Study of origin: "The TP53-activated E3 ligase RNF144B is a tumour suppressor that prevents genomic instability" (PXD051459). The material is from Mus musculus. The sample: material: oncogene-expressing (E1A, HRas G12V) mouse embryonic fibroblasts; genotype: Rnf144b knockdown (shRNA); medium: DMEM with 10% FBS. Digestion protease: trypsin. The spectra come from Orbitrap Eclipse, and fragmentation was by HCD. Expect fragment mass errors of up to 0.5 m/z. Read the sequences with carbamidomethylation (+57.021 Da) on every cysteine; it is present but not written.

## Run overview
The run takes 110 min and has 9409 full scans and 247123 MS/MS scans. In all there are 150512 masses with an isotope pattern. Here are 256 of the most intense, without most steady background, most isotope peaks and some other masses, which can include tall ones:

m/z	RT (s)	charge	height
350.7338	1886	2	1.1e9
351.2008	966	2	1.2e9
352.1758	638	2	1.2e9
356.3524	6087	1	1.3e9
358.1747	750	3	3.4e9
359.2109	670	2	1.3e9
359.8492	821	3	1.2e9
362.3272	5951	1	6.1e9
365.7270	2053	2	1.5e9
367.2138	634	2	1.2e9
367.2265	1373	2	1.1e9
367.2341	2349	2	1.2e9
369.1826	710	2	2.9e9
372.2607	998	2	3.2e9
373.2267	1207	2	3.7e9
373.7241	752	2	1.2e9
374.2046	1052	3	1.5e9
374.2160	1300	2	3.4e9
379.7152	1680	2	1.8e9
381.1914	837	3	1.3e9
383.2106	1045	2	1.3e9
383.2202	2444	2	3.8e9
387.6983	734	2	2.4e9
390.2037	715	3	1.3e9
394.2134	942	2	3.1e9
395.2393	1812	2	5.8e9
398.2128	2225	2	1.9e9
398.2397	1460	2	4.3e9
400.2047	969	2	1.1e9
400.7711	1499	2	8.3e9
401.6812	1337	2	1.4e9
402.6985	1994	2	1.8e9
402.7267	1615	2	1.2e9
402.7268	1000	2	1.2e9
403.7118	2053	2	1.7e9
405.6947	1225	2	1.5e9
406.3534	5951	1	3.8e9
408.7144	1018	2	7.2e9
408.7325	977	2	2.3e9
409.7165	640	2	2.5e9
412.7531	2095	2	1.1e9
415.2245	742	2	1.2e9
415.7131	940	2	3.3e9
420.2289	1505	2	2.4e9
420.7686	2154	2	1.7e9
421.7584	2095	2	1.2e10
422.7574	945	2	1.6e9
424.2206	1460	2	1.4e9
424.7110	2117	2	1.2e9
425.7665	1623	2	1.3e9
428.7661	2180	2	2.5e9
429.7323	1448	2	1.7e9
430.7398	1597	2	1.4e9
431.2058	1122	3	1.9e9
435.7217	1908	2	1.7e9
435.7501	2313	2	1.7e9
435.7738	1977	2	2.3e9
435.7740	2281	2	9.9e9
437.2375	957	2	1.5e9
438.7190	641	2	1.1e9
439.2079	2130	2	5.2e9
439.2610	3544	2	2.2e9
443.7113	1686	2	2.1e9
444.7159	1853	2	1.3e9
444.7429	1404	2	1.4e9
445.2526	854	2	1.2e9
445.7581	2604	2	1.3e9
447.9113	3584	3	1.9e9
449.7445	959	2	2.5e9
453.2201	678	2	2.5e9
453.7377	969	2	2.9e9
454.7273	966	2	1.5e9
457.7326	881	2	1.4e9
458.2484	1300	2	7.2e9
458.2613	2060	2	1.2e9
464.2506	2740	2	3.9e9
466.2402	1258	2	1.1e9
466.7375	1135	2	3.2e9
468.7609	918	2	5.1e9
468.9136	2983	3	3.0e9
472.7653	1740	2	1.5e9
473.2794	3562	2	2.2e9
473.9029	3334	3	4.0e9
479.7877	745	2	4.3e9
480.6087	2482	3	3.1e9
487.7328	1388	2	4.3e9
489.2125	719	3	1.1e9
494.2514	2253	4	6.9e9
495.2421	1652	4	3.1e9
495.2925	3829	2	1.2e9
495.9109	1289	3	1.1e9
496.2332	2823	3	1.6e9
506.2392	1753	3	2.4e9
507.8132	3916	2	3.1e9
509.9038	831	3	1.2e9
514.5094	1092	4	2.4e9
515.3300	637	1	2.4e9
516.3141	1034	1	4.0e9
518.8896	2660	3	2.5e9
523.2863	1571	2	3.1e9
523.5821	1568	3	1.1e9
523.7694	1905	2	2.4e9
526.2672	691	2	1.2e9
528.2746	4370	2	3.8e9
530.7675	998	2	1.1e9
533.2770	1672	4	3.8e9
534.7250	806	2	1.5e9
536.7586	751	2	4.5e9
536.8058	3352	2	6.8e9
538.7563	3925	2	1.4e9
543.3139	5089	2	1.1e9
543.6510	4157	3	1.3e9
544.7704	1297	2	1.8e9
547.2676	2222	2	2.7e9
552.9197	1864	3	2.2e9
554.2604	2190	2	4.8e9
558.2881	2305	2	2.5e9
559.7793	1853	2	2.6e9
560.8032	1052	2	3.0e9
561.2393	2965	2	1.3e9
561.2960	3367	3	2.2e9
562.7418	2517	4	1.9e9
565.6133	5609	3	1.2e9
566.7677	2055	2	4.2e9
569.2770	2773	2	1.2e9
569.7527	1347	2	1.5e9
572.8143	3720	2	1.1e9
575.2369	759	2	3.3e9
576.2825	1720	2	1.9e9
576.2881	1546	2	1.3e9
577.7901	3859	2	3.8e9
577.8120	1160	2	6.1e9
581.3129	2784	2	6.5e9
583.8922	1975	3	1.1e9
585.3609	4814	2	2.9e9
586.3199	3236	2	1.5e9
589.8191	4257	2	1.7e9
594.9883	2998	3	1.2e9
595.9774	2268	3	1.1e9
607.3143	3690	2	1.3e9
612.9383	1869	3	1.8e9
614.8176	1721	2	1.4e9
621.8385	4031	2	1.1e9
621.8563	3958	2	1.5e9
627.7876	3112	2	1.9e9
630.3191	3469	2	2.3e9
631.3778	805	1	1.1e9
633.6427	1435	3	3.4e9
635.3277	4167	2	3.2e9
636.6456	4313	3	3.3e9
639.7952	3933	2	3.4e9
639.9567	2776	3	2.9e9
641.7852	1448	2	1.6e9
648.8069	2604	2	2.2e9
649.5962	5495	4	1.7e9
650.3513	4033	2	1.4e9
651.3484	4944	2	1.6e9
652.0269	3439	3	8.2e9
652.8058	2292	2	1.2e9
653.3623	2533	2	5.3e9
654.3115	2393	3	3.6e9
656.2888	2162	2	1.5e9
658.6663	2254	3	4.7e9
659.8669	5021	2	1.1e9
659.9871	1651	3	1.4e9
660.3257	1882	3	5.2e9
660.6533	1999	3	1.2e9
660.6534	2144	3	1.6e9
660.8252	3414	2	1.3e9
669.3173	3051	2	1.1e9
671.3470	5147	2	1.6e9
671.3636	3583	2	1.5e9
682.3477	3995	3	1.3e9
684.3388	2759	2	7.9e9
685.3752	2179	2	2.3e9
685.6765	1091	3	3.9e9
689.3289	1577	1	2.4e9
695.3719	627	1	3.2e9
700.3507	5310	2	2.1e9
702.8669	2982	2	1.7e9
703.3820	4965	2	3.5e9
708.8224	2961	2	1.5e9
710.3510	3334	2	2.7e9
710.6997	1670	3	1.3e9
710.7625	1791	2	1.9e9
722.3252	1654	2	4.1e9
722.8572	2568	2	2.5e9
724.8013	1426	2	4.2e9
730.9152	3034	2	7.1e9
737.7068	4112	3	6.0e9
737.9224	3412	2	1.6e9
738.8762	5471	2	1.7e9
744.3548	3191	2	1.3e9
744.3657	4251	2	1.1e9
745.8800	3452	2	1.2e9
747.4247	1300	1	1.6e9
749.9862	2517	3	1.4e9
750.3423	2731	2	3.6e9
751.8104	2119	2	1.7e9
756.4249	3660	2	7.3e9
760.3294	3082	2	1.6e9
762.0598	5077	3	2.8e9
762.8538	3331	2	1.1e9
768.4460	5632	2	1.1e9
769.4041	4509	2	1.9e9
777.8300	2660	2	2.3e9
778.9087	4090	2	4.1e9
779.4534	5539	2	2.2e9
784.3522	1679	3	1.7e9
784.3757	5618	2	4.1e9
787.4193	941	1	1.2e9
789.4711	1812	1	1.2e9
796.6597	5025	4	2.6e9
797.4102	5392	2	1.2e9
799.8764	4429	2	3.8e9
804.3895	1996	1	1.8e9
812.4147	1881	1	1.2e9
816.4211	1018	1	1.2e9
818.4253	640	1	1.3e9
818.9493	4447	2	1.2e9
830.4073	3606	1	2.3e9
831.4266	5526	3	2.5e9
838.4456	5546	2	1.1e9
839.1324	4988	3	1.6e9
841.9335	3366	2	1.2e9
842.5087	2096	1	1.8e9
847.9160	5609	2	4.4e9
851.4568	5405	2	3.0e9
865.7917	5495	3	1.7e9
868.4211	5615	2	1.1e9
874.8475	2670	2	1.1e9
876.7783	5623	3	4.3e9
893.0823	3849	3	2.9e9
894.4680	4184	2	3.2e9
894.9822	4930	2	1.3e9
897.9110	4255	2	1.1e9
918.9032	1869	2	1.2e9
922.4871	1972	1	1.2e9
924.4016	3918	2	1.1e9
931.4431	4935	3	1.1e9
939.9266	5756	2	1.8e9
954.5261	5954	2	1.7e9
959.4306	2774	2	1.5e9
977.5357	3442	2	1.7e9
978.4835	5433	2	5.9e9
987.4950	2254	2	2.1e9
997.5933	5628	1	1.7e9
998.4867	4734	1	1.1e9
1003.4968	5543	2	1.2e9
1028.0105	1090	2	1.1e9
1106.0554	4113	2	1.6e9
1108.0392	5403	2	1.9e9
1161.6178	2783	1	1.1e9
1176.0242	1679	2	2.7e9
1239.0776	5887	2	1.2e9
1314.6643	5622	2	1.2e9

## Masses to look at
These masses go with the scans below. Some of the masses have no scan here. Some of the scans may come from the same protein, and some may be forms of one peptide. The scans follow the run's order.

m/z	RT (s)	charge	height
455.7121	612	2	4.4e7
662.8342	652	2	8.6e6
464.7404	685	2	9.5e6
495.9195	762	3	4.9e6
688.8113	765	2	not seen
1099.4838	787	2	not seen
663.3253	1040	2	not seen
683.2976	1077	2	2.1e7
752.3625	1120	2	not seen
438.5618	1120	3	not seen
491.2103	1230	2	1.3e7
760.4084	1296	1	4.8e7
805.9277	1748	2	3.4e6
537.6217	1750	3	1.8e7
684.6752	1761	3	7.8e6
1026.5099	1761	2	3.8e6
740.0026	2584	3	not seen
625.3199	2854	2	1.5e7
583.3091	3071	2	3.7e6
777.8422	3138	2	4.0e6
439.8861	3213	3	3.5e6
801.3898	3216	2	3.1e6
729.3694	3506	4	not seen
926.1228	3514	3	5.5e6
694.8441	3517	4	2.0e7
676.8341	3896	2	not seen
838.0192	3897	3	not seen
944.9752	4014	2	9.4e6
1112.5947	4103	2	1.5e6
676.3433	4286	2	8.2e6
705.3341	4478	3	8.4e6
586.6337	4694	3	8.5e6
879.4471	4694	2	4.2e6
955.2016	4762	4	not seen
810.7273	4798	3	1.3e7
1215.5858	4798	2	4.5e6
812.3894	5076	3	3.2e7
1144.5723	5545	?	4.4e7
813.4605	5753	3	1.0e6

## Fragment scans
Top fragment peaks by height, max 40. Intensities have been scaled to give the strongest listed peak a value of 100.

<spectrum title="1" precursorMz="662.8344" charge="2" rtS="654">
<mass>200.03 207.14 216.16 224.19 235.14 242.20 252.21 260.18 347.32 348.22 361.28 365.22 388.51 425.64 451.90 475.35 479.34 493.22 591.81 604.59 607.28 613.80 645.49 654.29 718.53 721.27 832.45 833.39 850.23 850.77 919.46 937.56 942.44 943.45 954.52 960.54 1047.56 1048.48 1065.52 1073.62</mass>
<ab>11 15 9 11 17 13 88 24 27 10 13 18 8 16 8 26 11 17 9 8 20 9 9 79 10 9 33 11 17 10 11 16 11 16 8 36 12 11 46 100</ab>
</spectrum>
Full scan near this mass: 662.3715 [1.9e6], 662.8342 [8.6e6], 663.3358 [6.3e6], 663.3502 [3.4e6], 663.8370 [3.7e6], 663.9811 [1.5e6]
Identified fragments: y(2) +LK at 260.18 | y(4) +SQ at 475.35 | y(6) +NE at 718.53 | y(7) +N at 832.45 | y(8) +Q at 960.54 | y(9) +L at 1073.62 | b(2) +HN at 252.21 | b(3) +L at 365.22 | b(4) +Q at 493.22 | b(5) +N at 607.28 | b(6) +N at 721.27 | b(6) 2+ at 361.28 | b(8) +ES at 937.56 | b(9) +Q at 1065.52 | y(2)-H2O at 242.20 | y(8)-NH3 at 943.45 | b(2)-NH3 at 235.14 | b(3)-H2O at 347.32 | b(8)-H2O at 919.46 | b(9)-H2O at 1047.56 | a(2) at 224.19 | parent-H2O 2+ at 654.29
Peptide candidates:
#1 HNLQNNESQLK, probability 0.99
From: Structural maintenance of chromosomes protein 2 (Smc2, Q8CG48)

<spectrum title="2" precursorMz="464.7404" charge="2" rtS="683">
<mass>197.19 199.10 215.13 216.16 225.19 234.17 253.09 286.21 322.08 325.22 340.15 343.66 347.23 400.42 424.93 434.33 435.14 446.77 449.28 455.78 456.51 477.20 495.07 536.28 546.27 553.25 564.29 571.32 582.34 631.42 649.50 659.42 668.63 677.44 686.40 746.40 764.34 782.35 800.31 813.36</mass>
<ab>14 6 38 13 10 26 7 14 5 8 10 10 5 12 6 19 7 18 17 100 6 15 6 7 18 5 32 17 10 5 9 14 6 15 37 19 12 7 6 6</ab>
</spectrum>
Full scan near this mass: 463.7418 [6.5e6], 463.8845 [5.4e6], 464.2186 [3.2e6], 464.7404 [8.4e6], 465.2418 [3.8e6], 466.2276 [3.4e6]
Identified fragments: y(2) +SK at 234.17 | y(3) +I at 347.23 | y(4) +S at 434.33 | y(5) +H at 571.32 | y(5) 2+ at 286.21 | y(6) +D at 686.40 | y(6) 2+ at 343.66 | y(7) 2+ +L at 400.42 | b(5) at 582.34 | b(2)-H2O at 225.19 | b(3)-H2O at 340.15 | b(4)-H2O at 477.20 | b(5)-H2O at 564.29 | b(6)-H2O at 677.44 | b(7)-H2O at 764.34 | a(2) at 215.13 | parent-H2O 2+ at 455.78 | y(4) isotope at 435.14
Peptide candidates:
#1 ELDHSISK, probability 0.99
From: Structural maintenance of chromosomes protein 2 (Smc2, Q8CG48)

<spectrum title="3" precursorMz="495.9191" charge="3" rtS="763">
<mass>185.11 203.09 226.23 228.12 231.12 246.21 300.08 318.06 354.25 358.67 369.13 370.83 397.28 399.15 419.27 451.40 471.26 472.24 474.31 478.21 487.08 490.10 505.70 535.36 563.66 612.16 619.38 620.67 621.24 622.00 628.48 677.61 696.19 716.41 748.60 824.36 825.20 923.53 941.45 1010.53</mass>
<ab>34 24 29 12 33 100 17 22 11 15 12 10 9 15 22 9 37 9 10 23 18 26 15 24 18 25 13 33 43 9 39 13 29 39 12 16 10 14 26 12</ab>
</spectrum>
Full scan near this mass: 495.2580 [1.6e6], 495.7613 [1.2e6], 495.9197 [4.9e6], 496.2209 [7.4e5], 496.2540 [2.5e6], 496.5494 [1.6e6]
Identified fragments: y(2) +VK at 246.21 | y(5) +EED at 619.38 | y(6) +P at 716.41 | y(6) 2+ at 358.67 | y(8) +PK at 941.45 | y(8) 2+ at 471.26 | y(9) 2+ +K at 535.36 | y(11) 2+ +SV at 628.48 | y(11) 3+ at 419.27 | b(2) +DD at 231.12 | b(3) +S at 318.06 | b(10) 2+ at 563.66 | b(11) 2+ +D at 621.24 | y(2)-H2O at 228.12 | y(8)-H2O at 923.53 | b(3)-H2O at 300.08 | b(4)-H2O at 399.15 | a(2) at 203.09
Peptide candidates:
#1 DDSVKPKPEEDVK, probability 0.99
From: BRO1 domain-containing protein BROX (Brox, Q8K2Q7)

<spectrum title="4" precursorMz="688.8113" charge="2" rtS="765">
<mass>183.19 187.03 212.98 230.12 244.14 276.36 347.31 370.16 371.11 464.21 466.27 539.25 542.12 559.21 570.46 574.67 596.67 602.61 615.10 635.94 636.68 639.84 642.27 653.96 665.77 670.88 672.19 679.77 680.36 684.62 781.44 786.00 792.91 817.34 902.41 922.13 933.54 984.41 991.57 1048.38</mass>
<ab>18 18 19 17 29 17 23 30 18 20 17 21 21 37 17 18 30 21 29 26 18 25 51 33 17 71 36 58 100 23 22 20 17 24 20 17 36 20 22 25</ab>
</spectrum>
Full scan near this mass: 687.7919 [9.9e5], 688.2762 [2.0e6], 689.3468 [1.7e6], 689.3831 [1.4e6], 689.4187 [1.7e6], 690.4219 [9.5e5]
Identified fragments: y(2) +EK at 276.36 | y(3) +A at 347.31 | y(8) at 933.54 | y(9) +D at 1048.38 | b(5) at 559.21 | b(6) +L at 672.19 | b(2)-NH3 at 183.19 | b(5)-NH3 at 542.12 | parent-H2O 2+ at 679.77
Peptide candidates:
#1 KAEDDLNEDAEK, probability 0.99
From: ETS-related transcription factor Elf-1 (Elf1, Q60775)

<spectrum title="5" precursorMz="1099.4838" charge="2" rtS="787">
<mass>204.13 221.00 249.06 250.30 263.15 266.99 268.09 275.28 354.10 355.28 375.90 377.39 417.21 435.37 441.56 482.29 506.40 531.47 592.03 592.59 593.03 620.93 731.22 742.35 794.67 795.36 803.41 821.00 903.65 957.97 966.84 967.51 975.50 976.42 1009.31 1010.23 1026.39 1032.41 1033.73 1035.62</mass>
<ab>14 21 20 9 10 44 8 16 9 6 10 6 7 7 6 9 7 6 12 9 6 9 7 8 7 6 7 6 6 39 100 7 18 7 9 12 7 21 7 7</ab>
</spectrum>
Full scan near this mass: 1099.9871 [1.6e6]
Identified fragments: y(2) +GK at 204.13 | y(3) +A at 275.28 | y(10) at 975.50 | y(11) +G at 1032.41 | y(22) 2+ at 966.84 | b(2) +EH at 266.99 | b(4) +PA at 435.37 | y(8)-H2O at 803.41 | b(2)-H2O at 249.06 | b(4)-H2O at 417.21 | y(6) or a(7) at 592.03 | y(10) isotope at 976.42
Peptide candidates:
#1 EHPAGGASGEDASGPGTQSETAGK, probability 0.90
From: Nuclear mitotic apparatus protein 1 (Numa1, E9Q7G0)

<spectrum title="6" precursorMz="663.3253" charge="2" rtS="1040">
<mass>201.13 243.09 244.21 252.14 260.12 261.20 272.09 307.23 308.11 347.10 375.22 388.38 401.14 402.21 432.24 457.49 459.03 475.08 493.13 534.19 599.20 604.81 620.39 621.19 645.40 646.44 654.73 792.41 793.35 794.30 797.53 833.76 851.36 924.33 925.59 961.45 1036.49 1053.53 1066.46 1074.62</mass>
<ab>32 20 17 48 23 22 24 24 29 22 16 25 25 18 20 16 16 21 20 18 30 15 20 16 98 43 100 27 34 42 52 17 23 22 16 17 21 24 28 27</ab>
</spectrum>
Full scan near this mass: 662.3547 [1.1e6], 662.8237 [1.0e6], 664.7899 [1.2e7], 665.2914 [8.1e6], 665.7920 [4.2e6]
Against scan 1, this peptide measures about 0.98 Da heavier. The peaks in common include scan 1's b(2), b(4) and y(2).
Identified fragments: y(2) +LK at 260.12 | y(3) +Q at 388.38 | y(8) at 961.45 | y(9) +L at 1074.62 | b(2) +HN at 252.14 | b(4) +LQ at 493.13 | b(7) +NN[+0.9840]E at 851.36 | b(9) +SQ at 1066.46 | y(2)-NH3 at 243.09 | b(3)-H2O at 347.10 | y(4) or b(4)-H2O at 475.08 | parent-H2O 2+ at 654.73
Peptide candidates:
#1 HNLQNN[+0.9840]ESQLK, probability 0.70
#2 HNLQN[+0.9840]NESQLK, probability 0.30
The peaks do not settle the modification site.
From: Structural maintenance of chromosomes protein 2 (Smc2, Q8CG48)

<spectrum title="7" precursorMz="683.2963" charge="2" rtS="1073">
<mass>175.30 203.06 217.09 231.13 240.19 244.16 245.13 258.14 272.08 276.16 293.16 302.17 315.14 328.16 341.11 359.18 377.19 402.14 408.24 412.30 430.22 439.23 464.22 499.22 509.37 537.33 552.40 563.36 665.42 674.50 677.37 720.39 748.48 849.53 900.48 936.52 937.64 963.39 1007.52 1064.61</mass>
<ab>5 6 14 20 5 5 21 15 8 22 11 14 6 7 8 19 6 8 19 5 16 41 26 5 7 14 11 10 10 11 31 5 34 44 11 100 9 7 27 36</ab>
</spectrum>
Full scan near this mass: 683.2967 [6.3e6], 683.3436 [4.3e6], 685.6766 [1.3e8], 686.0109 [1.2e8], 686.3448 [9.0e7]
Identified fragments: y(1) +R at 175.30 | y(3) +SD at 377.19 | y(4) +S at 464.22 | y(5) +V at 563.36 | y(6) +N at 677.37 | y(7) +A at 748.48 | y(8) +T at 849.53 | y(9) +S at 936.52 | y(10) +A at 1007.52 | y(11) +G at 1064.61 | b(2) +DD at 231.13 | b(3) +A at 302.17 | b(4) +G at 359.18 | b(5) +A at 430.22 | y(2)-H2O at 272.08 | b(4)-H2O at 341.11 | b(5)-H2O at 412.30 | b(6)-H2O at 499.22 | a(2) at 203.06 | a(5) at 402.14 | parent-H2O 2+ at 674.50 | y(9) isotope at 937.64
Peptide candidates:
#1 DDAGASTANVSSDR, probability 0.99
From: Coiled-coil domain-containing protein 43 (Ccdc43, Q9CR29)

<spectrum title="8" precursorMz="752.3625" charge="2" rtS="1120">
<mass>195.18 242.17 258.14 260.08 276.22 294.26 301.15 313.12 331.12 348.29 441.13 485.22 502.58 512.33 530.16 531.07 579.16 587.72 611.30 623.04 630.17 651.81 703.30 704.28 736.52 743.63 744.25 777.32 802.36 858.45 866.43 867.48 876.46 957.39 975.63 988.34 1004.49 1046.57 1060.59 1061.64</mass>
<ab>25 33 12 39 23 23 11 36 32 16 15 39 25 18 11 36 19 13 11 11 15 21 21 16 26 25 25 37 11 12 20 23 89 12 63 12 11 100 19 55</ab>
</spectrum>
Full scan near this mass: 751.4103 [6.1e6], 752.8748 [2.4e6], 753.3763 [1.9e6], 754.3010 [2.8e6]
Identified fragments: y(8) at 703.30 | y(9) +Y at 866.43 | y(11) +GH at 1060.59 | y(11) 2+ at 531.07 | y(13) 2+ +AI at 623.04 | y(14) 2+ +G at 651.81 | b(3) +SDG at 260.08 | b(4) +A at 331.12 | y(5)-NH3 at 485.22 | b(4)-H2O at 313.12 | parent-H2O 2+ at 743.63
Peptide candidates:
#1 SDGAIGHYSGGGQAVK, probability 0.99
From: Methylated-DNA--protein-cysteine methyltransferase (Mgmt, P26187)

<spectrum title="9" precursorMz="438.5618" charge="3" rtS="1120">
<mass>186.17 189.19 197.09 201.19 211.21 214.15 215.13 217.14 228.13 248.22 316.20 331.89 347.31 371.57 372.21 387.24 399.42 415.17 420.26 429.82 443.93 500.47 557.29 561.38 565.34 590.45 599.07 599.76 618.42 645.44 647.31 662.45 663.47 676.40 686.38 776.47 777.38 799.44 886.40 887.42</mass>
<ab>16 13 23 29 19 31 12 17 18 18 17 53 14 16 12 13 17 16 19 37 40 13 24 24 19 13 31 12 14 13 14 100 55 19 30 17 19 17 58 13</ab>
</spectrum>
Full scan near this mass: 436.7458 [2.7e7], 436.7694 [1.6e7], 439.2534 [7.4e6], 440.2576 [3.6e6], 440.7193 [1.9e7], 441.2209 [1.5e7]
Identified fragments: y(4) at 420.26 | y(5) +H at 557.29 | y(6) +E at 686.38 | y(7) +I at 799.44 | y(8) +S at 886.40 | y(8) 2+ at 443.93 | y(9) 2+ +L at 500.47 | b(2) +VQ at 228.13 | y(8) isotope at 887.42
Peptide candidates:
#1 VQSLSIEHGSEK, probability 0.99
From: Thyroid hormone receptor interactor 11 (Trip11, B2RY51)

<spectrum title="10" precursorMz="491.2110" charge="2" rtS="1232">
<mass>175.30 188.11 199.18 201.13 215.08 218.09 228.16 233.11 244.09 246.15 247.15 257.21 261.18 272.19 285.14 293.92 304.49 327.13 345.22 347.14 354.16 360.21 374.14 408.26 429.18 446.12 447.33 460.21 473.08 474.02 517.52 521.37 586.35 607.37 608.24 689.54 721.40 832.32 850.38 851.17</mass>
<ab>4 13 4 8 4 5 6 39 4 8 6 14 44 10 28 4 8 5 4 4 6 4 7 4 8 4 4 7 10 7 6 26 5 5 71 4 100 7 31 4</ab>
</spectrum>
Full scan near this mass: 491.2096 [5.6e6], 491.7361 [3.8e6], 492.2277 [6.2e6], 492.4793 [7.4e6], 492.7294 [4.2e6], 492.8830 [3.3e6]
Identified fragments: y(1) +R at 175.30 | y(4) +GCE at 521.37 | y(5) +S at 608.24 | y(6) +L at 721.40 | y(7) +E at 850.38 | b(2) +ME at 261.18 | b(3) +L at 374.14 | y(7)-H2O at 832.32 | a(2) at 233.11
Peptide candidates:
#1 MELSGCER, probability 0.99
From: Methylated-DNA--protein-cysteine methyltransferase (Mgmt, P26187)

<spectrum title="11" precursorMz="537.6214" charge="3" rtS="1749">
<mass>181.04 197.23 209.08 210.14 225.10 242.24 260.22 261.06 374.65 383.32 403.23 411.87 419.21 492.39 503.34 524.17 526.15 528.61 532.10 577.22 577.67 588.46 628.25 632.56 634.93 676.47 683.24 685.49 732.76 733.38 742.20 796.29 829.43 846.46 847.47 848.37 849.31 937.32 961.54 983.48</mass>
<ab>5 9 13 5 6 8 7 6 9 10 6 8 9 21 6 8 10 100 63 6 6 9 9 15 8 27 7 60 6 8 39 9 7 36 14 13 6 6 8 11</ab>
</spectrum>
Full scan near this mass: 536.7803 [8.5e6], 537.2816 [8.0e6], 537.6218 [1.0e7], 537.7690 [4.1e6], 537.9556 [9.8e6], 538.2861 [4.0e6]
Identified fragments: y(4) at 419.21 | y(8) at 846.46 | y(9) +H at 983.48 | y(9) 2+ at 492.39 | y(11) 2+ +GL at 577.22 | y(12) 2+ +D at 634.93 | y(13) 2+ +T at 685.49 | y(14) 2+ +I at 742.20 | b(2) +KI at 242.24 | b(6) at 628.25 | b(7) 2+ +H at 383.32 | b(8) 2+ +G at 411.87 | b(12) 2+ at 632.56 | y(8)-NH3 at 829.43 | b(2)-NH3 at 225.10 | b(7)-NH3 2+ or b(7)-H2O 2+ at 374.65 | y(8) isotope at 847.47
Peptide candidates:
#1 KITDGLHGLQEASNK, probability 0.99
From: Structural maintenance of chromosomes protein 2 (Smc2, Q8CG48)

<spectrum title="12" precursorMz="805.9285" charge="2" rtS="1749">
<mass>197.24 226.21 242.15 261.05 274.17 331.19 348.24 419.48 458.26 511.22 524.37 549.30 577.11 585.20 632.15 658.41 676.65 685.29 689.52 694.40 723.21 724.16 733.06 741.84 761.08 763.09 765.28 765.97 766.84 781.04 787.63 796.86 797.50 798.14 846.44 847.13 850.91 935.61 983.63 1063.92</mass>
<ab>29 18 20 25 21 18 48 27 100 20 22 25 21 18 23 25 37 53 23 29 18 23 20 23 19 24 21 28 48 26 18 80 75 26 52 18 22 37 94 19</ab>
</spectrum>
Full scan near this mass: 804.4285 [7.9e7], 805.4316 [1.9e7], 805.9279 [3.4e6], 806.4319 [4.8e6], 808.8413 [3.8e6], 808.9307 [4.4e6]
The same neutral mass as scan 11, in a different charge state and at about the same time. Recurring here: scan 11's b(2), y(4), y(8), y(9), y(13) 2+ and y(14) 2+.
Identified fragments: y(2) +NK at 261.05 | y(3) +S at 348.24 | y(4) +A at 419.48 | y(8) at 846.44 | y(9) +H at 983.63 | y(13) 2+ at 685.29 | y(14) 2+ +I at 741.84 | b(2) +KI at 242.15 | b(4) +TD at 458.26 | b(9) at 935.61 | y(3)-NH3 at 331.19 | y(6)-H2O at 658.41 | b(14) 2+ or y(14)-H2O 2+ at 733.06 | parent-H2O 2+ at 796.86
Peptide candidates:
#1 KITDGLHGLQEASNK, probability 0.99
From: Structural maintenance of chromosomes protein 2 (Smc2, Q8CG48)

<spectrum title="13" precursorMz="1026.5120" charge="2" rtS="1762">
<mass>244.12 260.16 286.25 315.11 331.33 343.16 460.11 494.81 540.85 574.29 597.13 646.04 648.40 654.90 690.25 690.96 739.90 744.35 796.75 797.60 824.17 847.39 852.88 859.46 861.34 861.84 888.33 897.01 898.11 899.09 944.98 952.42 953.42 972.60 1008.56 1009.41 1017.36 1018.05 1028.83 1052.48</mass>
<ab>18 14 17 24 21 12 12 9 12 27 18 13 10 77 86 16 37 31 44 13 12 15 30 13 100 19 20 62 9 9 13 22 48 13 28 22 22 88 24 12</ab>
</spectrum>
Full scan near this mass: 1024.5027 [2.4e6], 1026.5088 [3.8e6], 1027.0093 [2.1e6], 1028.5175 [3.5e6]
Identified fragments: y(2) +IK at 260.16 | y(3) +A at 331.33 | y(4) +E at 460.11 | y(5) +N at 574.29 | y(7) +AV at 744.35 | y(8) +D at 859.46 | y(9) +L at 972.60 | b(2) +RE at 286.25 | b(7) at 824.17 | b(8) +Q at 952.42 | b(9) 2+ +Q at 540.85 | b(11) 2+ +LD at 654.90 | b(12) 2+ +A at 690.25 | b(13) 2+ +V at 739.90 | b(15) 2+ +NE at 861.34 | b(16) 2+ +A at 897.01 | b(17) 2+ +I at 953.42 | a(9) at 1052.48 | parent-H2O 2+ at 1017.36
Peptide candidates:
#1 REHASNEQQLDAVNEAIK, probability 0.99
From: Structural maintenance of chromosomes protein 2 (Smc2, Q8CG48)

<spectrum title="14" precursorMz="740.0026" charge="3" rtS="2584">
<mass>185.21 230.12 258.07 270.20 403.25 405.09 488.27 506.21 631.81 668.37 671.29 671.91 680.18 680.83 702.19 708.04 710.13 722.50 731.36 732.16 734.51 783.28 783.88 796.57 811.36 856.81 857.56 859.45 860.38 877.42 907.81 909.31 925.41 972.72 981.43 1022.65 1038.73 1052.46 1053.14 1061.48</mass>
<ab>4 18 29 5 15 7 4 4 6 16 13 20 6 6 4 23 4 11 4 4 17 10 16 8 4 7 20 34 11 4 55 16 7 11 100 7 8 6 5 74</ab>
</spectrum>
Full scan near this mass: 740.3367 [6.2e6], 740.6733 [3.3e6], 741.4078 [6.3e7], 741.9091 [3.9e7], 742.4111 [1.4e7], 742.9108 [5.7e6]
Identified fragments: y(3) +NNR at 403.25 | y(7) at 859.45 | y(13) 2+ at 783.28 | y(14) 2+ +F at 856.81 | y(15) 2+ +T at 907.81 | y(16) 2+ +F at 981.43 | y(17) 3+ +C at 708.04 | b(2) +PC at 258.07 | b(3) +F at 405.09 | b(4) +T at 506.21 | b(7) +FSH at 877.42 | b(11) 2+ at 680.18 | b(17) 2+ at 1022.65 | b(6)-H2O at 722.50 | a(2) at 230.12 | y(11) 2+ or b(11)-H2O 2+ at 671.29 | y(7) isotope at 860.38
Peptide candidates:
#1 PCFTFSHPNRDPMIDNNR, probability 0.99
From: Protein arginine N-methyltransferase 5 (Prmt5, Q8CIG8)

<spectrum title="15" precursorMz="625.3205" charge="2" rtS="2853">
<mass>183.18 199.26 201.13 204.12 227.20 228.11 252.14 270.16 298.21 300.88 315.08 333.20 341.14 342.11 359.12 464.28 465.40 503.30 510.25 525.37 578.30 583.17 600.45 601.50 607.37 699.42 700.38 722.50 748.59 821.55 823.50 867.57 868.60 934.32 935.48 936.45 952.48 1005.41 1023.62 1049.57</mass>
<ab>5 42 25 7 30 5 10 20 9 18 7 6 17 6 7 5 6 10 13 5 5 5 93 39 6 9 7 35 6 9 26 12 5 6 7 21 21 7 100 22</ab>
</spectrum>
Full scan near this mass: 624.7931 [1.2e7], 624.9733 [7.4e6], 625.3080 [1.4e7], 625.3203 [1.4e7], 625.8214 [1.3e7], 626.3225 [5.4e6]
Identified fragments: y(4) at 510.25 | y(6) +PD at 722.50 | y(7) +T at 823.50 | y(8) +E at 952.48 | y(9) +A at 1023.62 | b(2) +IL at 227.20 | b(3) +A at 298.21 | y(8)-H2O at 934.32 | y(8)-NH3 at 935.48 | y(9)-H2O at 1005.41 | y(9)-H2O 2+ at 503.30 | a(2) at 199.26 | a(3) at 270.16
Peptide candidates:
#1 ILAETPDSFEK, probability 0.85
#2 something else, probability 0.15
From: Nuclear pore complex protein Nup88 (Nup88, Q8CEC0)

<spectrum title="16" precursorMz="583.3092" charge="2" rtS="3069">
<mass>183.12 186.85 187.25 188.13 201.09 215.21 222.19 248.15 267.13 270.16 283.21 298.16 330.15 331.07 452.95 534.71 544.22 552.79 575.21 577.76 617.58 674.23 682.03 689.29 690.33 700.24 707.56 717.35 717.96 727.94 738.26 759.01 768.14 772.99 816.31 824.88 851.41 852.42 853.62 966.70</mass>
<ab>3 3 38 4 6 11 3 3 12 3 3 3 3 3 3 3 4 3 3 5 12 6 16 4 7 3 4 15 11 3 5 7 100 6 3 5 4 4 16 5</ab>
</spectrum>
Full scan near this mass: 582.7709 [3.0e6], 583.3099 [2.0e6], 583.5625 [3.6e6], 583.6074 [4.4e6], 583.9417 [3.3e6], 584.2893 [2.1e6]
Identified fragments: y(2) +TK at 248.15 | y(7) at 852.42 | b(2) +EA at 201.09 | b(2)-H2O at 183.12
Peptide candidates:
#1 EAIYNDVLTK, probability 0.80
#2 something else, probability 0.20
From: Transcriptional regulator ATRX (Atrx, Q61687), if the peptide is right

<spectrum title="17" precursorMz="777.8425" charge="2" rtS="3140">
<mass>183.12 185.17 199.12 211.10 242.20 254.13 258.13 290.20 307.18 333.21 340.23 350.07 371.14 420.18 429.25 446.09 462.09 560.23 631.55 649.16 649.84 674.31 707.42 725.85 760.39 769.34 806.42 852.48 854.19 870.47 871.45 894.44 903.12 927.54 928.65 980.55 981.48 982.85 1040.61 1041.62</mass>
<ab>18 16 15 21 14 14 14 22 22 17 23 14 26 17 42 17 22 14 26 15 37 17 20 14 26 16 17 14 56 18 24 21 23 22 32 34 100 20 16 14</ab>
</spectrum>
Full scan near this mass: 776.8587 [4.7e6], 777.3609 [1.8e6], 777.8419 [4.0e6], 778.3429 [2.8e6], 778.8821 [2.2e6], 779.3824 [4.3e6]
Identified fragments: y(2) +CK at 307.18 | y(3) +L at 420.18 | y(6) +EGT at 707.42 | y(7) +V at 806.42 | y(9) +SS at 980.55 | b(3) +GDC at 333.21 | b(4) +E at 462.09 | y(2)-NH3 at 290.20
Peptide candidates:
#1 GDCEISSVEGTLCK, probability 0.99
From: CD302 antigen (Cd302, Q9DCG2)

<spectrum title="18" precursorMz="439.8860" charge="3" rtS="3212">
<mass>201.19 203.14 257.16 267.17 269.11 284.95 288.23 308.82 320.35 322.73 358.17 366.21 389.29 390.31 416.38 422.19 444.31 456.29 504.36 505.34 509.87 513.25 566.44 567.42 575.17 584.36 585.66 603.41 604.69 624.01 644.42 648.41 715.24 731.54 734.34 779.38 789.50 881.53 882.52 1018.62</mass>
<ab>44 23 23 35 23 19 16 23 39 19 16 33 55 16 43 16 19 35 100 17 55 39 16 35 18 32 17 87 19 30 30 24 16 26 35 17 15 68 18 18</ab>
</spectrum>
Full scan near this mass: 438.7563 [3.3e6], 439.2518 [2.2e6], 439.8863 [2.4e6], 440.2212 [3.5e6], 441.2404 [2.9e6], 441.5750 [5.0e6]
Identified fragments: y(2) +LR at 288.23 | y(3) +T at 389.29 | y(4) +D at 504.36 | y(5) +V at 603.41 | y(6) +M at 734.34 | y(7) +F at 881.53 | y(8) +H at 1018.62 | y(8) 2+ at 509.87 | y(9) 2+ +M at 575.17 | y(10) 2+ +P at 624.01 | y(10) 3+ at 416.38 | b(5) at 584.36 | b(6) +M at 715.24 | b(6) 2+ at 358.17 | b(8)-H2O 2+ at 456.29 | y(3) isotope at 390.31 | y(4) isotope at 505.34 | y(7) isotope at 882.52
Peptide candidates:
#1 APMHFMVDTLR, probability 0.99
From: Serine hydrolase-like protein (Serhl, Q9EPB5)

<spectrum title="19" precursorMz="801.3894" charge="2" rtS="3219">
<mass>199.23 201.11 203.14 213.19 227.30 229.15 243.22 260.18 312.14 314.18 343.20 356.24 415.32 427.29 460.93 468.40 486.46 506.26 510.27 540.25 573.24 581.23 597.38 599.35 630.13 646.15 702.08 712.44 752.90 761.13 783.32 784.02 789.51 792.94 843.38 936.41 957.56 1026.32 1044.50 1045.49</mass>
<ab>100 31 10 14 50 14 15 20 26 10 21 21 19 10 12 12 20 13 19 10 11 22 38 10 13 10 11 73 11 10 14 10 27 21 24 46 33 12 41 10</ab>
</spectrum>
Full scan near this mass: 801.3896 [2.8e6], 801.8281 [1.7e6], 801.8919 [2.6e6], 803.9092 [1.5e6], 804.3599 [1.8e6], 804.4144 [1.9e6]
Identified fragments: y(2) +IK at 260.18 | y(4) +SY at 510.27 | y(5) +S at 597.38 | y(6) +N[+0.9840] at 712.44 | y(7) +M at 843.38 | y(8) +N at 957.56 | y(9) +S at 1044.50 | y(10) 2+ +T at 573.24 | b(2) +LI at 227.30 | b(3) +E at 356.24 | y(2)-NH3 at 243.22 | b(5)-H2O at 540.25 | a(2) at 199.23 | y(9) isotope at 1045.49
Peptide candidates:
#1 LIETTSNMN[+0.9840]SSYIK, probability 0.98
From: Transcriptional regulator ATRX (Atrx, Q61687)

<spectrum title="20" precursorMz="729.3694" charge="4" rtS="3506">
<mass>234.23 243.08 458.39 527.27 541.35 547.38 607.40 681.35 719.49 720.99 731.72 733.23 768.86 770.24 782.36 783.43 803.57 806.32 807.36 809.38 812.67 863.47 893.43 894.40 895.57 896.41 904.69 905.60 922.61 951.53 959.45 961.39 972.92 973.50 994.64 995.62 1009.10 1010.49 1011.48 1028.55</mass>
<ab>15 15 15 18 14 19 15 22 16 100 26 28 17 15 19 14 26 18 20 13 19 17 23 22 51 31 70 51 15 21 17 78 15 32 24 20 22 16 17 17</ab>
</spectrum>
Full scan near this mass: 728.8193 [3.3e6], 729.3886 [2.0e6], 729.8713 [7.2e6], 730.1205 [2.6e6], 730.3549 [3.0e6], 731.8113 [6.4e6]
Identified fragments: y(2) +SK at 234.23 | y(5) +EAL at 547.38 | y(7) +GD at 719.49 | y(8) +S at 806.32 | y(9) +S at 893.43 | y(15) 2+ at 812.67 | y(17) 2+ +PS at 904.69 | y(18) 2+ +L at 961.39 | y(19) 2+ +V at 1010.49 | b(7) at 782.36 | b(8) +L at 895.57 | b(9) +V at 994.64 | b(18) 2+ at 1011.48 | y(15)-H2O 2+ at 803.57 | b(8) isotope at 896.41 | b(9) isotope at 995.62
Peptide candidates:
#1 IKPVTENLVLPSHTGFCQSSGDEALSK, probability 0.90
From: Transcriptional regulator ATRX (Atrx, Q61687)

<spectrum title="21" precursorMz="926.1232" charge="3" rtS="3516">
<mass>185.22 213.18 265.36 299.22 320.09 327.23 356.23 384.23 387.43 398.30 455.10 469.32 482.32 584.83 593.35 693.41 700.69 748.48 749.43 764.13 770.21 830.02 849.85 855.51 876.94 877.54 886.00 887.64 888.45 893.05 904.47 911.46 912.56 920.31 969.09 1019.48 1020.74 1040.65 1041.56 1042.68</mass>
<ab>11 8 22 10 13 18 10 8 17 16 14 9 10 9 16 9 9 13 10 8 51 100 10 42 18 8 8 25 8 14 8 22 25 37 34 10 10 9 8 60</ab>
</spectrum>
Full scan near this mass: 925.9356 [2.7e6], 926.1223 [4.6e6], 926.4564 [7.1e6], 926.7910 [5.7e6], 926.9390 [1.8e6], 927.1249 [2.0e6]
Identified fragments: y(4) 2+ at 265.36 | y(6) 2+ +ED at 387.43 | y(10) 2+ at 593.35 | y(12) 2+ +TL at 700.69 | y(15) 2+ +GTT at 830.02 | y(16) 2+ +N[+0.9840] at 887.64 | y(17) 2+ +Y at 969.09 | y(18) 2+ +F at 1042.68 | y(20) 3+ +HS at 770.21 | y(23) 3+ +NAA at 855.51 | b(2) +VI at 213.18 | b(3) +N at 327.23 | b(4) +A at 398.30 | b(5) +A at 469.32 | b(7) +HS at 693.41 | y(3)-NH3 at 356.23 | a(2) at 185.22 | a(3) at 299.22 | parent-H2O 3+ at 920.31
Peptide candidates:
#1 VINAAHSFYN[+0.9840]GTTTLPISDEDRTPR, probability 0.90
From: GMP synthase [glutamine-hydrolyzing] (Gmps, Q3THK7)

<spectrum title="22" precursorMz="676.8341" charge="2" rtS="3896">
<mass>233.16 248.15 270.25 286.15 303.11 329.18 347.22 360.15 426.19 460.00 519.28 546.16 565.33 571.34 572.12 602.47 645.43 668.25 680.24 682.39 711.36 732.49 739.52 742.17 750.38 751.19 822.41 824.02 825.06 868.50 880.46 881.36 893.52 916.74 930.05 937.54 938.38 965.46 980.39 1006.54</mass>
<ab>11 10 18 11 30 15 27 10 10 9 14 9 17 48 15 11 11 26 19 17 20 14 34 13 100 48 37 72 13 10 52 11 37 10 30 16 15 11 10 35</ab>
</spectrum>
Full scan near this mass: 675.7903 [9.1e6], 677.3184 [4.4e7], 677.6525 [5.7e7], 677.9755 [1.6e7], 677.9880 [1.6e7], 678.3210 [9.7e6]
Identified fragments: y(5) at 565.33 | y(6) +N[+0.9840] at 680.24 | y(8) +AA at 822.41 | y(9) +A at 893.52 | y(10) +L at 1006.54 | b(2) +CS at 248.15 | b(3) +V at 347.22 | b(6) +LAA at 602.47 | b(3)-H2O at 329.18
Peptide candidates:
#1 CSVLAAAN[+0.9840]SVFGR, probability 0.98
From: DNA replication licensing factor MCM5 (Mcm5, P49718)

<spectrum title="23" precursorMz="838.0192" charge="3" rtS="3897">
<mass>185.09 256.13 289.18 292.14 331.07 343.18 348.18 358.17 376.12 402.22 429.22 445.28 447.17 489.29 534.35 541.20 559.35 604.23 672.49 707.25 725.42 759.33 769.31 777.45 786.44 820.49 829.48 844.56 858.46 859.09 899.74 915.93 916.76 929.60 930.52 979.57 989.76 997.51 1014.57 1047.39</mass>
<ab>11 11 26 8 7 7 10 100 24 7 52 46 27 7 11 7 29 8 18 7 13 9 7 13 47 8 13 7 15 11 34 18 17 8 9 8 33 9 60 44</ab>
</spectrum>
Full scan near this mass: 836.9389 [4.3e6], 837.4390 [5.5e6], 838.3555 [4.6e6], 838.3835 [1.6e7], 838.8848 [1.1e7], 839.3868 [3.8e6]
Identified fragments: y(13) 2+ at 707.25 | y(16) 2+ +GMD at 858.46 | y(17) 2+ +N[+0.9840] at 915.93 | y(18) 2+ +F at 989.76 | y(19) 2+ +D at 1047.39 | b(3) +GAY at 292.14 | b(4)-H2O at 402.22 | a(7) at 769.31
Peptide candidates:
#1 GAYQDFN[+0.9840]GMDRDYGPGSYGGLDR, probability 0.80
#2 something else, probability 0.20
From: DBIRD complex subunit ZNF326 (Znf326, O88291), if the peptide is right

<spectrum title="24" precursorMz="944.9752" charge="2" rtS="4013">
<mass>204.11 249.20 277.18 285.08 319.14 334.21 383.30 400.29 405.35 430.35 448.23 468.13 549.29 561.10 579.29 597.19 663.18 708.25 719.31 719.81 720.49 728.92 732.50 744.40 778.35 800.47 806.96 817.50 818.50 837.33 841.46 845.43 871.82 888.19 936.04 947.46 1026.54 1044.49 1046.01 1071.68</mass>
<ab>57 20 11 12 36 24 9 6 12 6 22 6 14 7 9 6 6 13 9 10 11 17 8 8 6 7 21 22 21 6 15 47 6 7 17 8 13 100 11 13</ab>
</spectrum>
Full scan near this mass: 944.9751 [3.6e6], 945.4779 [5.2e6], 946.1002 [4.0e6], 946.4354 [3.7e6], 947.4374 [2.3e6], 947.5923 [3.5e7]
Identified fragments: y(2) +GK at 204.11 | y(3) +N[+0.9840] at 319.14 | y(4) +E at 448.23 | y(5) +T at 549.29 | y(7) +GL at 719.31 | y(9) +EV at 947.46 | y(10) +P at 1044.49 | y(13) 2+ +QFH at 728.92 | y(14) 2+ +V at 778.35 | y(15) 2+ +G at 806.96 | b(2) +LY at 277.18 | b(3) +G at 334.21 | b(6) +VQF at 708.25 | b(7) +H at 845.43 | b(9) +PE at 1071.68 | y(4)-H2O at 430.35 | y(8)-H2O at 800.47 | y(10)-H2O at 1026.54 | a(2) at 249.20 | a(4) at 405.35 | a(7) at 817.50 | parent-H2O 2+ at 936.04
Peptide candidates:
#1 LYGVQFHPEVGLTEN[+0.9840]GK, probability 0.99
From: GMP synthase [glutamine-hydrolyzing] (Gmps, Q3THK7)

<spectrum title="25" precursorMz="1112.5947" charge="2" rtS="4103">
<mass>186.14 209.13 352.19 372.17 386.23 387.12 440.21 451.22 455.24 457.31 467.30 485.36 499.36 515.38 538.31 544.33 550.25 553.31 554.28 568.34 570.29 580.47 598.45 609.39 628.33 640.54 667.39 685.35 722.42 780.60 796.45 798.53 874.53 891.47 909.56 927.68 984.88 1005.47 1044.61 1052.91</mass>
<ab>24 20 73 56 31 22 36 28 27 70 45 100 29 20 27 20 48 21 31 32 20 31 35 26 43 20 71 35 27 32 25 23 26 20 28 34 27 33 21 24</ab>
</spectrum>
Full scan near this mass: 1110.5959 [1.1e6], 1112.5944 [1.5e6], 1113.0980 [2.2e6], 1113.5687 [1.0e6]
Identified fragments: y(8) at 874.53 | y(10) +AV at 1044.61 | y(19) 2+ at 1005.47 | b(3) +TLH at 352.19 | b(4) +V at 451.22 | b(5) +S at 538.31 | b(6) +A at 609.39 | b(7) +L at 722.42
Peptide candidates:
#1 TLHVSALTQTQAVEGEIDLAK, probability 0.85
#2 something else, probability 0.15
From: DNA replication licensing factor MCM5 (Mcm5, P49718)

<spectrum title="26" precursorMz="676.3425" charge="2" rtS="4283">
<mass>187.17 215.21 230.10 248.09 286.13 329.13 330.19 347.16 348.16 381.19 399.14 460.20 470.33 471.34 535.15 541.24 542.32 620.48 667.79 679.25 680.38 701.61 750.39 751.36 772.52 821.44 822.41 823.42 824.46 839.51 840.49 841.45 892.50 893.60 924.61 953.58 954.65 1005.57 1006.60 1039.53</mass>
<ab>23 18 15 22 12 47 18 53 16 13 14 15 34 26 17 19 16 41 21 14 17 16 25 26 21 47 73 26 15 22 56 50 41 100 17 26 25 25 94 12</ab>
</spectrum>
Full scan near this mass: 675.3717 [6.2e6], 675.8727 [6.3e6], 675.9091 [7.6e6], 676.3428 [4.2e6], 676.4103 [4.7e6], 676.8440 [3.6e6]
Identified fragments: y(6) at 679.25 | y(7) +A at 750.39 | y(8) +A at 821.44 | y(9) +A at 892.50 | y(10) +L at 1005.57 | b(2) +CS at 248.09 | b(3) +V at 347.16 | b(4) +L at 460.20 | y(2)-NH3 at 215.21 | b(2)-H2O at 230.10 | b(3)-H2O at 329.13
Peptide candidates:
#1 CSVLAAANSVFGR, probability 0.99
From: DNA replication licensing factor MCM5 (Mcm5, P49718)

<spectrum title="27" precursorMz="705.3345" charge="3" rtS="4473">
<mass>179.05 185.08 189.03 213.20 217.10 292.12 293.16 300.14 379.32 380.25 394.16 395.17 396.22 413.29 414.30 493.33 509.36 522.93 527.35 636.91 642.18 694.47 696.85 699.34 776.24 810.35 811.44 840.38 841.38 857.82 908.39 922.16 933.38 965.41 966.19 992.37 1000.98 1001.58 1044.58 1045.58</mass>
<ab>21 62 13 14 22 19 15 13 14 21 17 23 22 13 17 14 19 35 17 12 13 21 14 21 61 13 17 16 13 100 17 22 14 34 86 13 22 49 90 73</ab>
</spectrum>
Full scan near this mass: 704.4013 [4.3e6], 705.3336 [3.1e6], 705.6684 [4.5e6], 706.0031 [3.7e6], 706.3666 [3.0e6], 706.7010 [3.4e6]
Identified fragments: y(6) at 810.35 | y(8) +PH at 1044.58 | y(8) 2+ at 522.93 | y(10) 2+ +DL at 636.91 | y(11) 2+ +D at 694.47 | y(12) 2+ +Y at 776.24 | y(13) 2+ +Y at 857.82 | y(14) 2+ +E at 922.16 | y(15) 2+ +S at 965.41 | y(16) 2+ +A at 1000.98 | b(2) +IA at 185.08 | y(8) isotope at 1045.58
Peptide candidates:
#1 IASEYYDDLPHYNSWIK, probability 0.99
From: Sphingolipid delta(4)-desaturase DES1 (Degs1, O09005)

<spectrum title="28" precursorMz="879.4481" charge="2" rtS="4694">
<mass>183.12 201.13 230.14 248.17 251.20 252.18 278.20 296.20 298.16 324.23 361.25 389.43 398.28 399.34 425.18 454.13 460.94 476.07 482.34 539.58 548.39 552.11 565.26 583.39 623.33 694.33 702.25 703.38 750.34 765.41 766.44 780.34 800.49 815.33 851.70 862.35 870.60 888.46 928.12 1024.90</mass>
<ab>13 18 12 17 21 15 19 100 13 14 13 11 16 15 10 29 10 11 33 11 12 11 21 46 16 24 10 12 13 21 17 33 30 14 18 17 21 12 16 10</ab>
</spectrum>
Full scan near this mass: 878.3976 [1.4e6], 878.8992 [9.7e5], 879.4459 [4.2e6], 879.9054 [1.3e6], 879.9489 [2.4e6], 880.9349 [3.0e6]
Identified fragments: y(2) +TK at 248.17 | y(3) +L at 361.25 | y(5) +FD at 623.33 | y(6) +A at 694.33 | y(7) +A at 765.41 | y(14) 2+ at 800.49 | b(3) +SAH at 296.20 | b(4) +W at 482.34 | b(5) +T at 583.39 | y(2)-H2O at 230.14 | b(3)-H2O at 278.20 | b(5)-H2O at 565.26 | b(8)-H2O at 862.35 | a(4) at 454.13 | parent-H2O 2+ at 870.60
Peptide candidates:
#1 SAHWTPEALAAFDLTK, probability 0.99
From: BRO1 domain-containing protein BROX (Brox, Q8K2Q7)

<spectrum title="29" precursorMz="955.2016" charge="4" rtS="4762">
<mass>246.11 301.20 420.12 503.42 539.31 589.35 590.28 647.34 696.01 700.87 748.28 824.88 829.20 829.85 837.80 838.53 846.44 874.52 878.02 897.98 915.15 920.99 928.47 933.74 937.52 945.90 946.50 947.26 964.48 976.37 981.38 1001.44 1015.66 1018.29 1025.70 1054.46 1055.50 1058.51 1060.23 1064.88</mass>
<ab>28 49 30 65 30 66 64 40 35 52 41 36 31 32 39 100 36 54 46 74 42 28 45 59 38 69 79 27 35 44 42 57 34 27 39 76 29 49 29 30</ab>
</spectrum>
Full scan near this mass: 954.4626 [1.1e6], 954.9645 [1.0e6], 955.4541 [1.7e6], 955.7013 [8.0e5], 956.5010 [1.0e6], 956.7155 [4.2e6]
Identified fragments: y(3) +PGK at 301.20 | y(17) 2+ at 981.38 | y(18) 2+ +F at 1054.46 | b(7) at 838.53 | b(8) +Y at 1001.44 | b(9) +G at 1058.51
Peptide candidates:
#1 GHETYSYYGPLNLLTFNVGYHNEHHDFPNVPGK via the M+1 peak, probability 0.90
From: Sphingolipid delta(4)-desaturase DES1 (Degs1, O09005)

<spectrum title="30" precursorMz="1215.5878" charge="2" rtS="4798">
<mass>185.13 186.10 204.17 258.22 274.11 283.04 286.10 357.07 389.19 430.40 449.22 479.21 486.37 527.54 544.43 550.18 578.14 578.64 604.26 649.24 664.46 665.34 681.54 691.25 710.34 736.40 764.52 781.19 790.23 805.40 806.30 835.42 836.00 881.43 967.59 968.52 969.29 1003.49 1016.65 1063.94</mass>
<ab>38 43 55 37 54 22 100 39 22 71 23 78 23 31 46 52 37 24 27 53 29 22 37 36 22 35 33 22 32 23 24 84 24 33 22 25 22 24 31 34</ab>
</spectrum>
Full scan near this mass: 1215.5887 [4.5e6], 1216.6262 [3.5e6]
Identified fragments: y(4) at 430.40 | y(5) +N at 544.43 | y(6) +H at 681.54 | y(8) +SI at 881.43 | y(9) +S at 968.52 | b(2) +VW at 286.10 | b(3) +Y at 449.22 | b(4) +E at 578.14 | b(5) +W at 764.52 | b(6) +A at 835.42 | y(6)-NH3 at 664.46 | a(2) at 258.22
Peptide candidates:
#1 VWYEWAVTAPVCSSIHNPTGR, probability 0.99
From: Protein arginine N-methyltransferase 5 (Prmt5, Q8CIG8)

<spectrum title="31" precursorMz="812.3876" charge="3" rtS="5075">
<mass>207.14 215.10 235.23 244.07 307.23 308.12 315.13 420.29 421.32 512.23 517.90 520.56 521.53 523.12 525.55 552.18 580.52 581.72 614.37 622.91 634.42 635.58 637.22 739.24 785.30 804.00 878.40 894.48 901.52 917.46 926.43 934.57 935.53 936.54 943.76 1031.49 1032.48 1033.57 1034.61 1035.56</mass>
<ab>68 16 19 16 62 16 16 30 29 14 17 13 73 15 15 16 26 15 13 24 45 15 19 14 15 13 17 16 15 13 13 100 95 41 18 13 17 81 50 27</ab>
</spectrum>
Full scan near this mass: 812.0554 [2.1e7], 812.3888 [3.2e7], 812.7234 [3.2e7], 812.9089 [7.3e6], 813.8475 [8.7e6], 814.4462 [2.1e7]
Identified fragments: y(2) +CK at 307.23 | y(3) +L at 420.29 | y(4) +T at 521.53 | y(5) +L at 634.42 | y(7) +N[+0.9840]E at 878.40 | y(8) +G at 935.53 | y(9) +V at 1034.61 | y(9) 2+ at 517.90 | y(15) 2+ at 894.48 | b(2) +AY at 235.23 | b(8) at 1031.49 | b(9) 2+ +Q at 580.52 | b(10) 2+ +L at 637.22 | b(15) 2+ at 901.52 | y(8)-H2O at 917.46 | a(2) at 207.14 | y(5) isotope at 635.58 | y(8) isotope at 936.54 | y(9) isotope at 1035.56
Peptide candidates:
#1 AYWQVHMDQLEVGN[+0.9840]ELTLCK, probability 0.75
#2 AYWQVHMDQLEVGNELTLCK via the M+1 peak, probability 0.10
#3 AYWQVHMDQ[+0.9840]LEVGNELTLCK, probability 0.05
From: Cathepsin D (Ctsd, P18242)

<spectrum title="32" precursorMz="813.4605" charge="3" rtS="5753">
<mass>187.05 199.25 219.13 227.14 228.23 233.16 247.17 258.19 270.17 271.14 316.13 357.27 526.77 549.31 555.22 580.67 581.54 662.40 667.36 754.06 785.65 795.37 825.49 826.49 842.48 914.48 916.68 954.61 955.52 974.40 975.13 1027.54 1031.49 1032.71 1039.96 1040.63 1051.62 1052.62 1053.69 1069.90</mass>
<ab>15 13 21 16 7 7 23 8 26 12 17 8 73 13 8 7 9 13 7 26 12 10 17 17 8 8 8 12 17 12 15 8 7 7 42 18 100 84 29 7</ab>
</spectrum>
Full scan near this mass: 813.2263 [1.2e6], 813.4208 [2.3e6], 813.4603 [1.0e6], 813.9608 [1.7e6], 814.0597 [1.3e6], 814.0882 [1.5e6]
Identified fragments: y(8) at 914.48 | y(9) +L at 1027.54 | y(14) 2+ at 795.37 | y(18) 2+ at 1040.63 | y(2)-NH3 at 258.19 | y(18)-H2O 2+ at 1031.49 | b(2)-H2O at 227.14 | b(17)-H2O 2+ or b(17)-NH3 2+ at 974.40
Peptide candidates:
#1 MLLVYDLHLSPKLWALATPQK via the M+1 peak, probability 0.20
#2 KPPQPGVLKKSPQPEFPHLANK via the M+1 peak, probability 0.05
#3 something else, probability 0.75
Different peptides fit this precursor.
From: La-related protein 6 (Larp6, Q8BN59), if the peptide is right

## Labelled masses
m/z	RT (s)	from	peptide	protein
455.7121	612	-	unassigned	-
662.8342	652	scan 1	HNLQNNESQLK	Smc2
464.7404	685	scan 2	ELDHSISK	Smc2
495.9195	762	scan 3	DDSVKPKPEEDVK	Brox
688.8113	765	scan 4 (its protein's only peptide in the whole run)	KAEDDLNEDAEK	Elf1 (rests on one peptide)
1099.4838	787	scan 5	EHPAGGASGEDASGPGTQSETAGK	Numa1
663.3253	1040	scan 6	HNLQNN[+0.9840]ESQLK (site uncertain)	Smc2
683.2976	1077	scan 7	DDAGASTANVSSDR	Ccdc43
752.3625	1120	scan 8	SDGAIGHYSGGGQAVK	Mgmt
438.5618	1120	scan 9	VQSLSIEHGSEK	Trip11
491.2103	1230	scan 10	MELSGCER	Mgmt
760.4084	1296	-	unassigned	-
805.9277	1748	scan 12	KITDGLHGLQEASNK	Smc2
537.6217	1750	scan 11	KITDGLHGLQEASNK	Smc2
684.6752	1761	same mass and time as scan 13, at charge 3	REHASNEQQLDAVNEAIK	Smc2
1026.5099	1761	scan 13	REHASNEQQLDAVNEAIK	Smc2
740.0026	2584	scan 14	PCFTFSHPNRDPMIDNNR	Prmt5
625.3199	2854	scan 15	ILAETPDSFEK	Nup88
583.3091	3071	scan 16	EAIYNDVLTK (uncertain)	Atrx, if the peptide is right
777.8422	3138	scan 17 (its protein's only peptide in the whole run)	GDCEISSVEGTLCK	Cd302 (rests on one peptide)
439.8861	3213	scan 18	APMHFMVDTLR	Serhl
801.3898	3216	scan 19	LIETTSNMN[+0.9840]SSYIK	Atrx
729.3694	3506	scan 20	IKPVTENLVLPSHTGFCQSSGDEALSK	Atrx
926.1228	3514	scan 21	VINAAHSFYN[+0.9840]GTTTLPISDEDRTPR	Gmps
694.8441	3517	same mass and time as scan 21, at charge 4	VINAAHSFYN[+0.9840]GTTTLPISDEDRTPR	Gmps
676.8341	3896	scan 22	CSVLAAAN[+0.9840]SVFGR	Mcm5
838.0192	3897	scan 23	GAYQDFN[+0.9840]GMDRDYGPGSYGGLDR (uncertain)	Znf326, if the peptide is right
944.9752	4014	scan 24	LYGVQFHPEVGLTEN[+0.9840]GK	Gmps
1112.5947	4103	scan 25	TLHVSALTQTQAVEGEIDLAK	Mcm5
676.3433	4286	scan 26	CSVLAAANSVFGR	Mcm5
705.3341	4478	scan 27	IASEYYDDLPHYNSWIK	Degs1
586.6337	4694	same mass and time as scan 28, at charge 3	SAHWTPEALAAFDLTK	Brox
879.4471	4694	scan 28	SAHWTPEALAAFDLTK	Brox
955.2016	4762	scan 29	GHETYSYYGPLNLLTFNVGYHNEHHDFPNVPGK via the M+1 peak	Degs1
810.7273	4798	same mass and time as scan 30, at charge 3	VWYEWAVTAPVCSSIHNPTGR	Prmt5
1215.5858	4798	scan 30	VWYEWAVTAPVCSSIHNPTGR	Prmt5
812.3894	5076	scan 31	AYWQVHMDQLEVGN[+0.9840]ELTLCK (modification uncertain)	Ctsd
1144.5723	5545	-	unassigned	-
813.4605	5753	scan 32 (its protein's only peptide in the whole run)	MLLVYDLHLSPKLWALATPQK via the M+1 peak (only a guess)	Larp6, if the peptide is right (rests on one peptide)

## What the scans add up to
- Scans 1, 2, 6, 11, 12 and 13: 4 peptides of Structural maintenance of chromosomes protein 2 (Smc2, Q8CG48). These scans cover residues 354-368, 831-848, 899-909 and 912-919 of its 1191 residues.
- Scans 3 and 28: 2 peptides of BRO1 domain-containing protein BROX (Brox, Q8K2Q7). These scans cover residues 362-377 and 381-393 of its 411 residues.
- Scans 8 and 10: 2 peptides of Methylated-DNA--protein-cysteine methyltransferase (Mgmt, P26187). These scans cover residues 19-26 and 155-170 of its 211 residues.
- Scans 14 and 30: 2 peptides of Protein arginine N-methyltransferase 5 (Prmt5, Q8CIG8). These scans cover residues 517-534 and 611-631 of its 637 residues.
- Scans 19 and 20: 2 peptides of Transcriptional regulator ATRX (Atrx, Q61687). These scans cover residues 360-373 and 1205-1231 of its 2476 residues. Scan 16 may belong here too.
- Scans 21 and 24: 2 peptides of GMP synthase [glutamine-hydrolyzing] (Gmps, Q3THK7). These scans cover residues 184-200 and 296-320 of its 693 residues.
- Scans 22, 25 and 26: 2 peptides of DNA replication licensing factor MCM5 (Mcm5, P49718). These scans cover residues 482-494 and 538-558 of its 734 residues.
- Scans 27 and 29: 2 peptides of Sphingolipid delta(4)-desaturase DES1 (Degs1, O09005). These scans cover residues 239-271 and 279-295 of its 323 residues.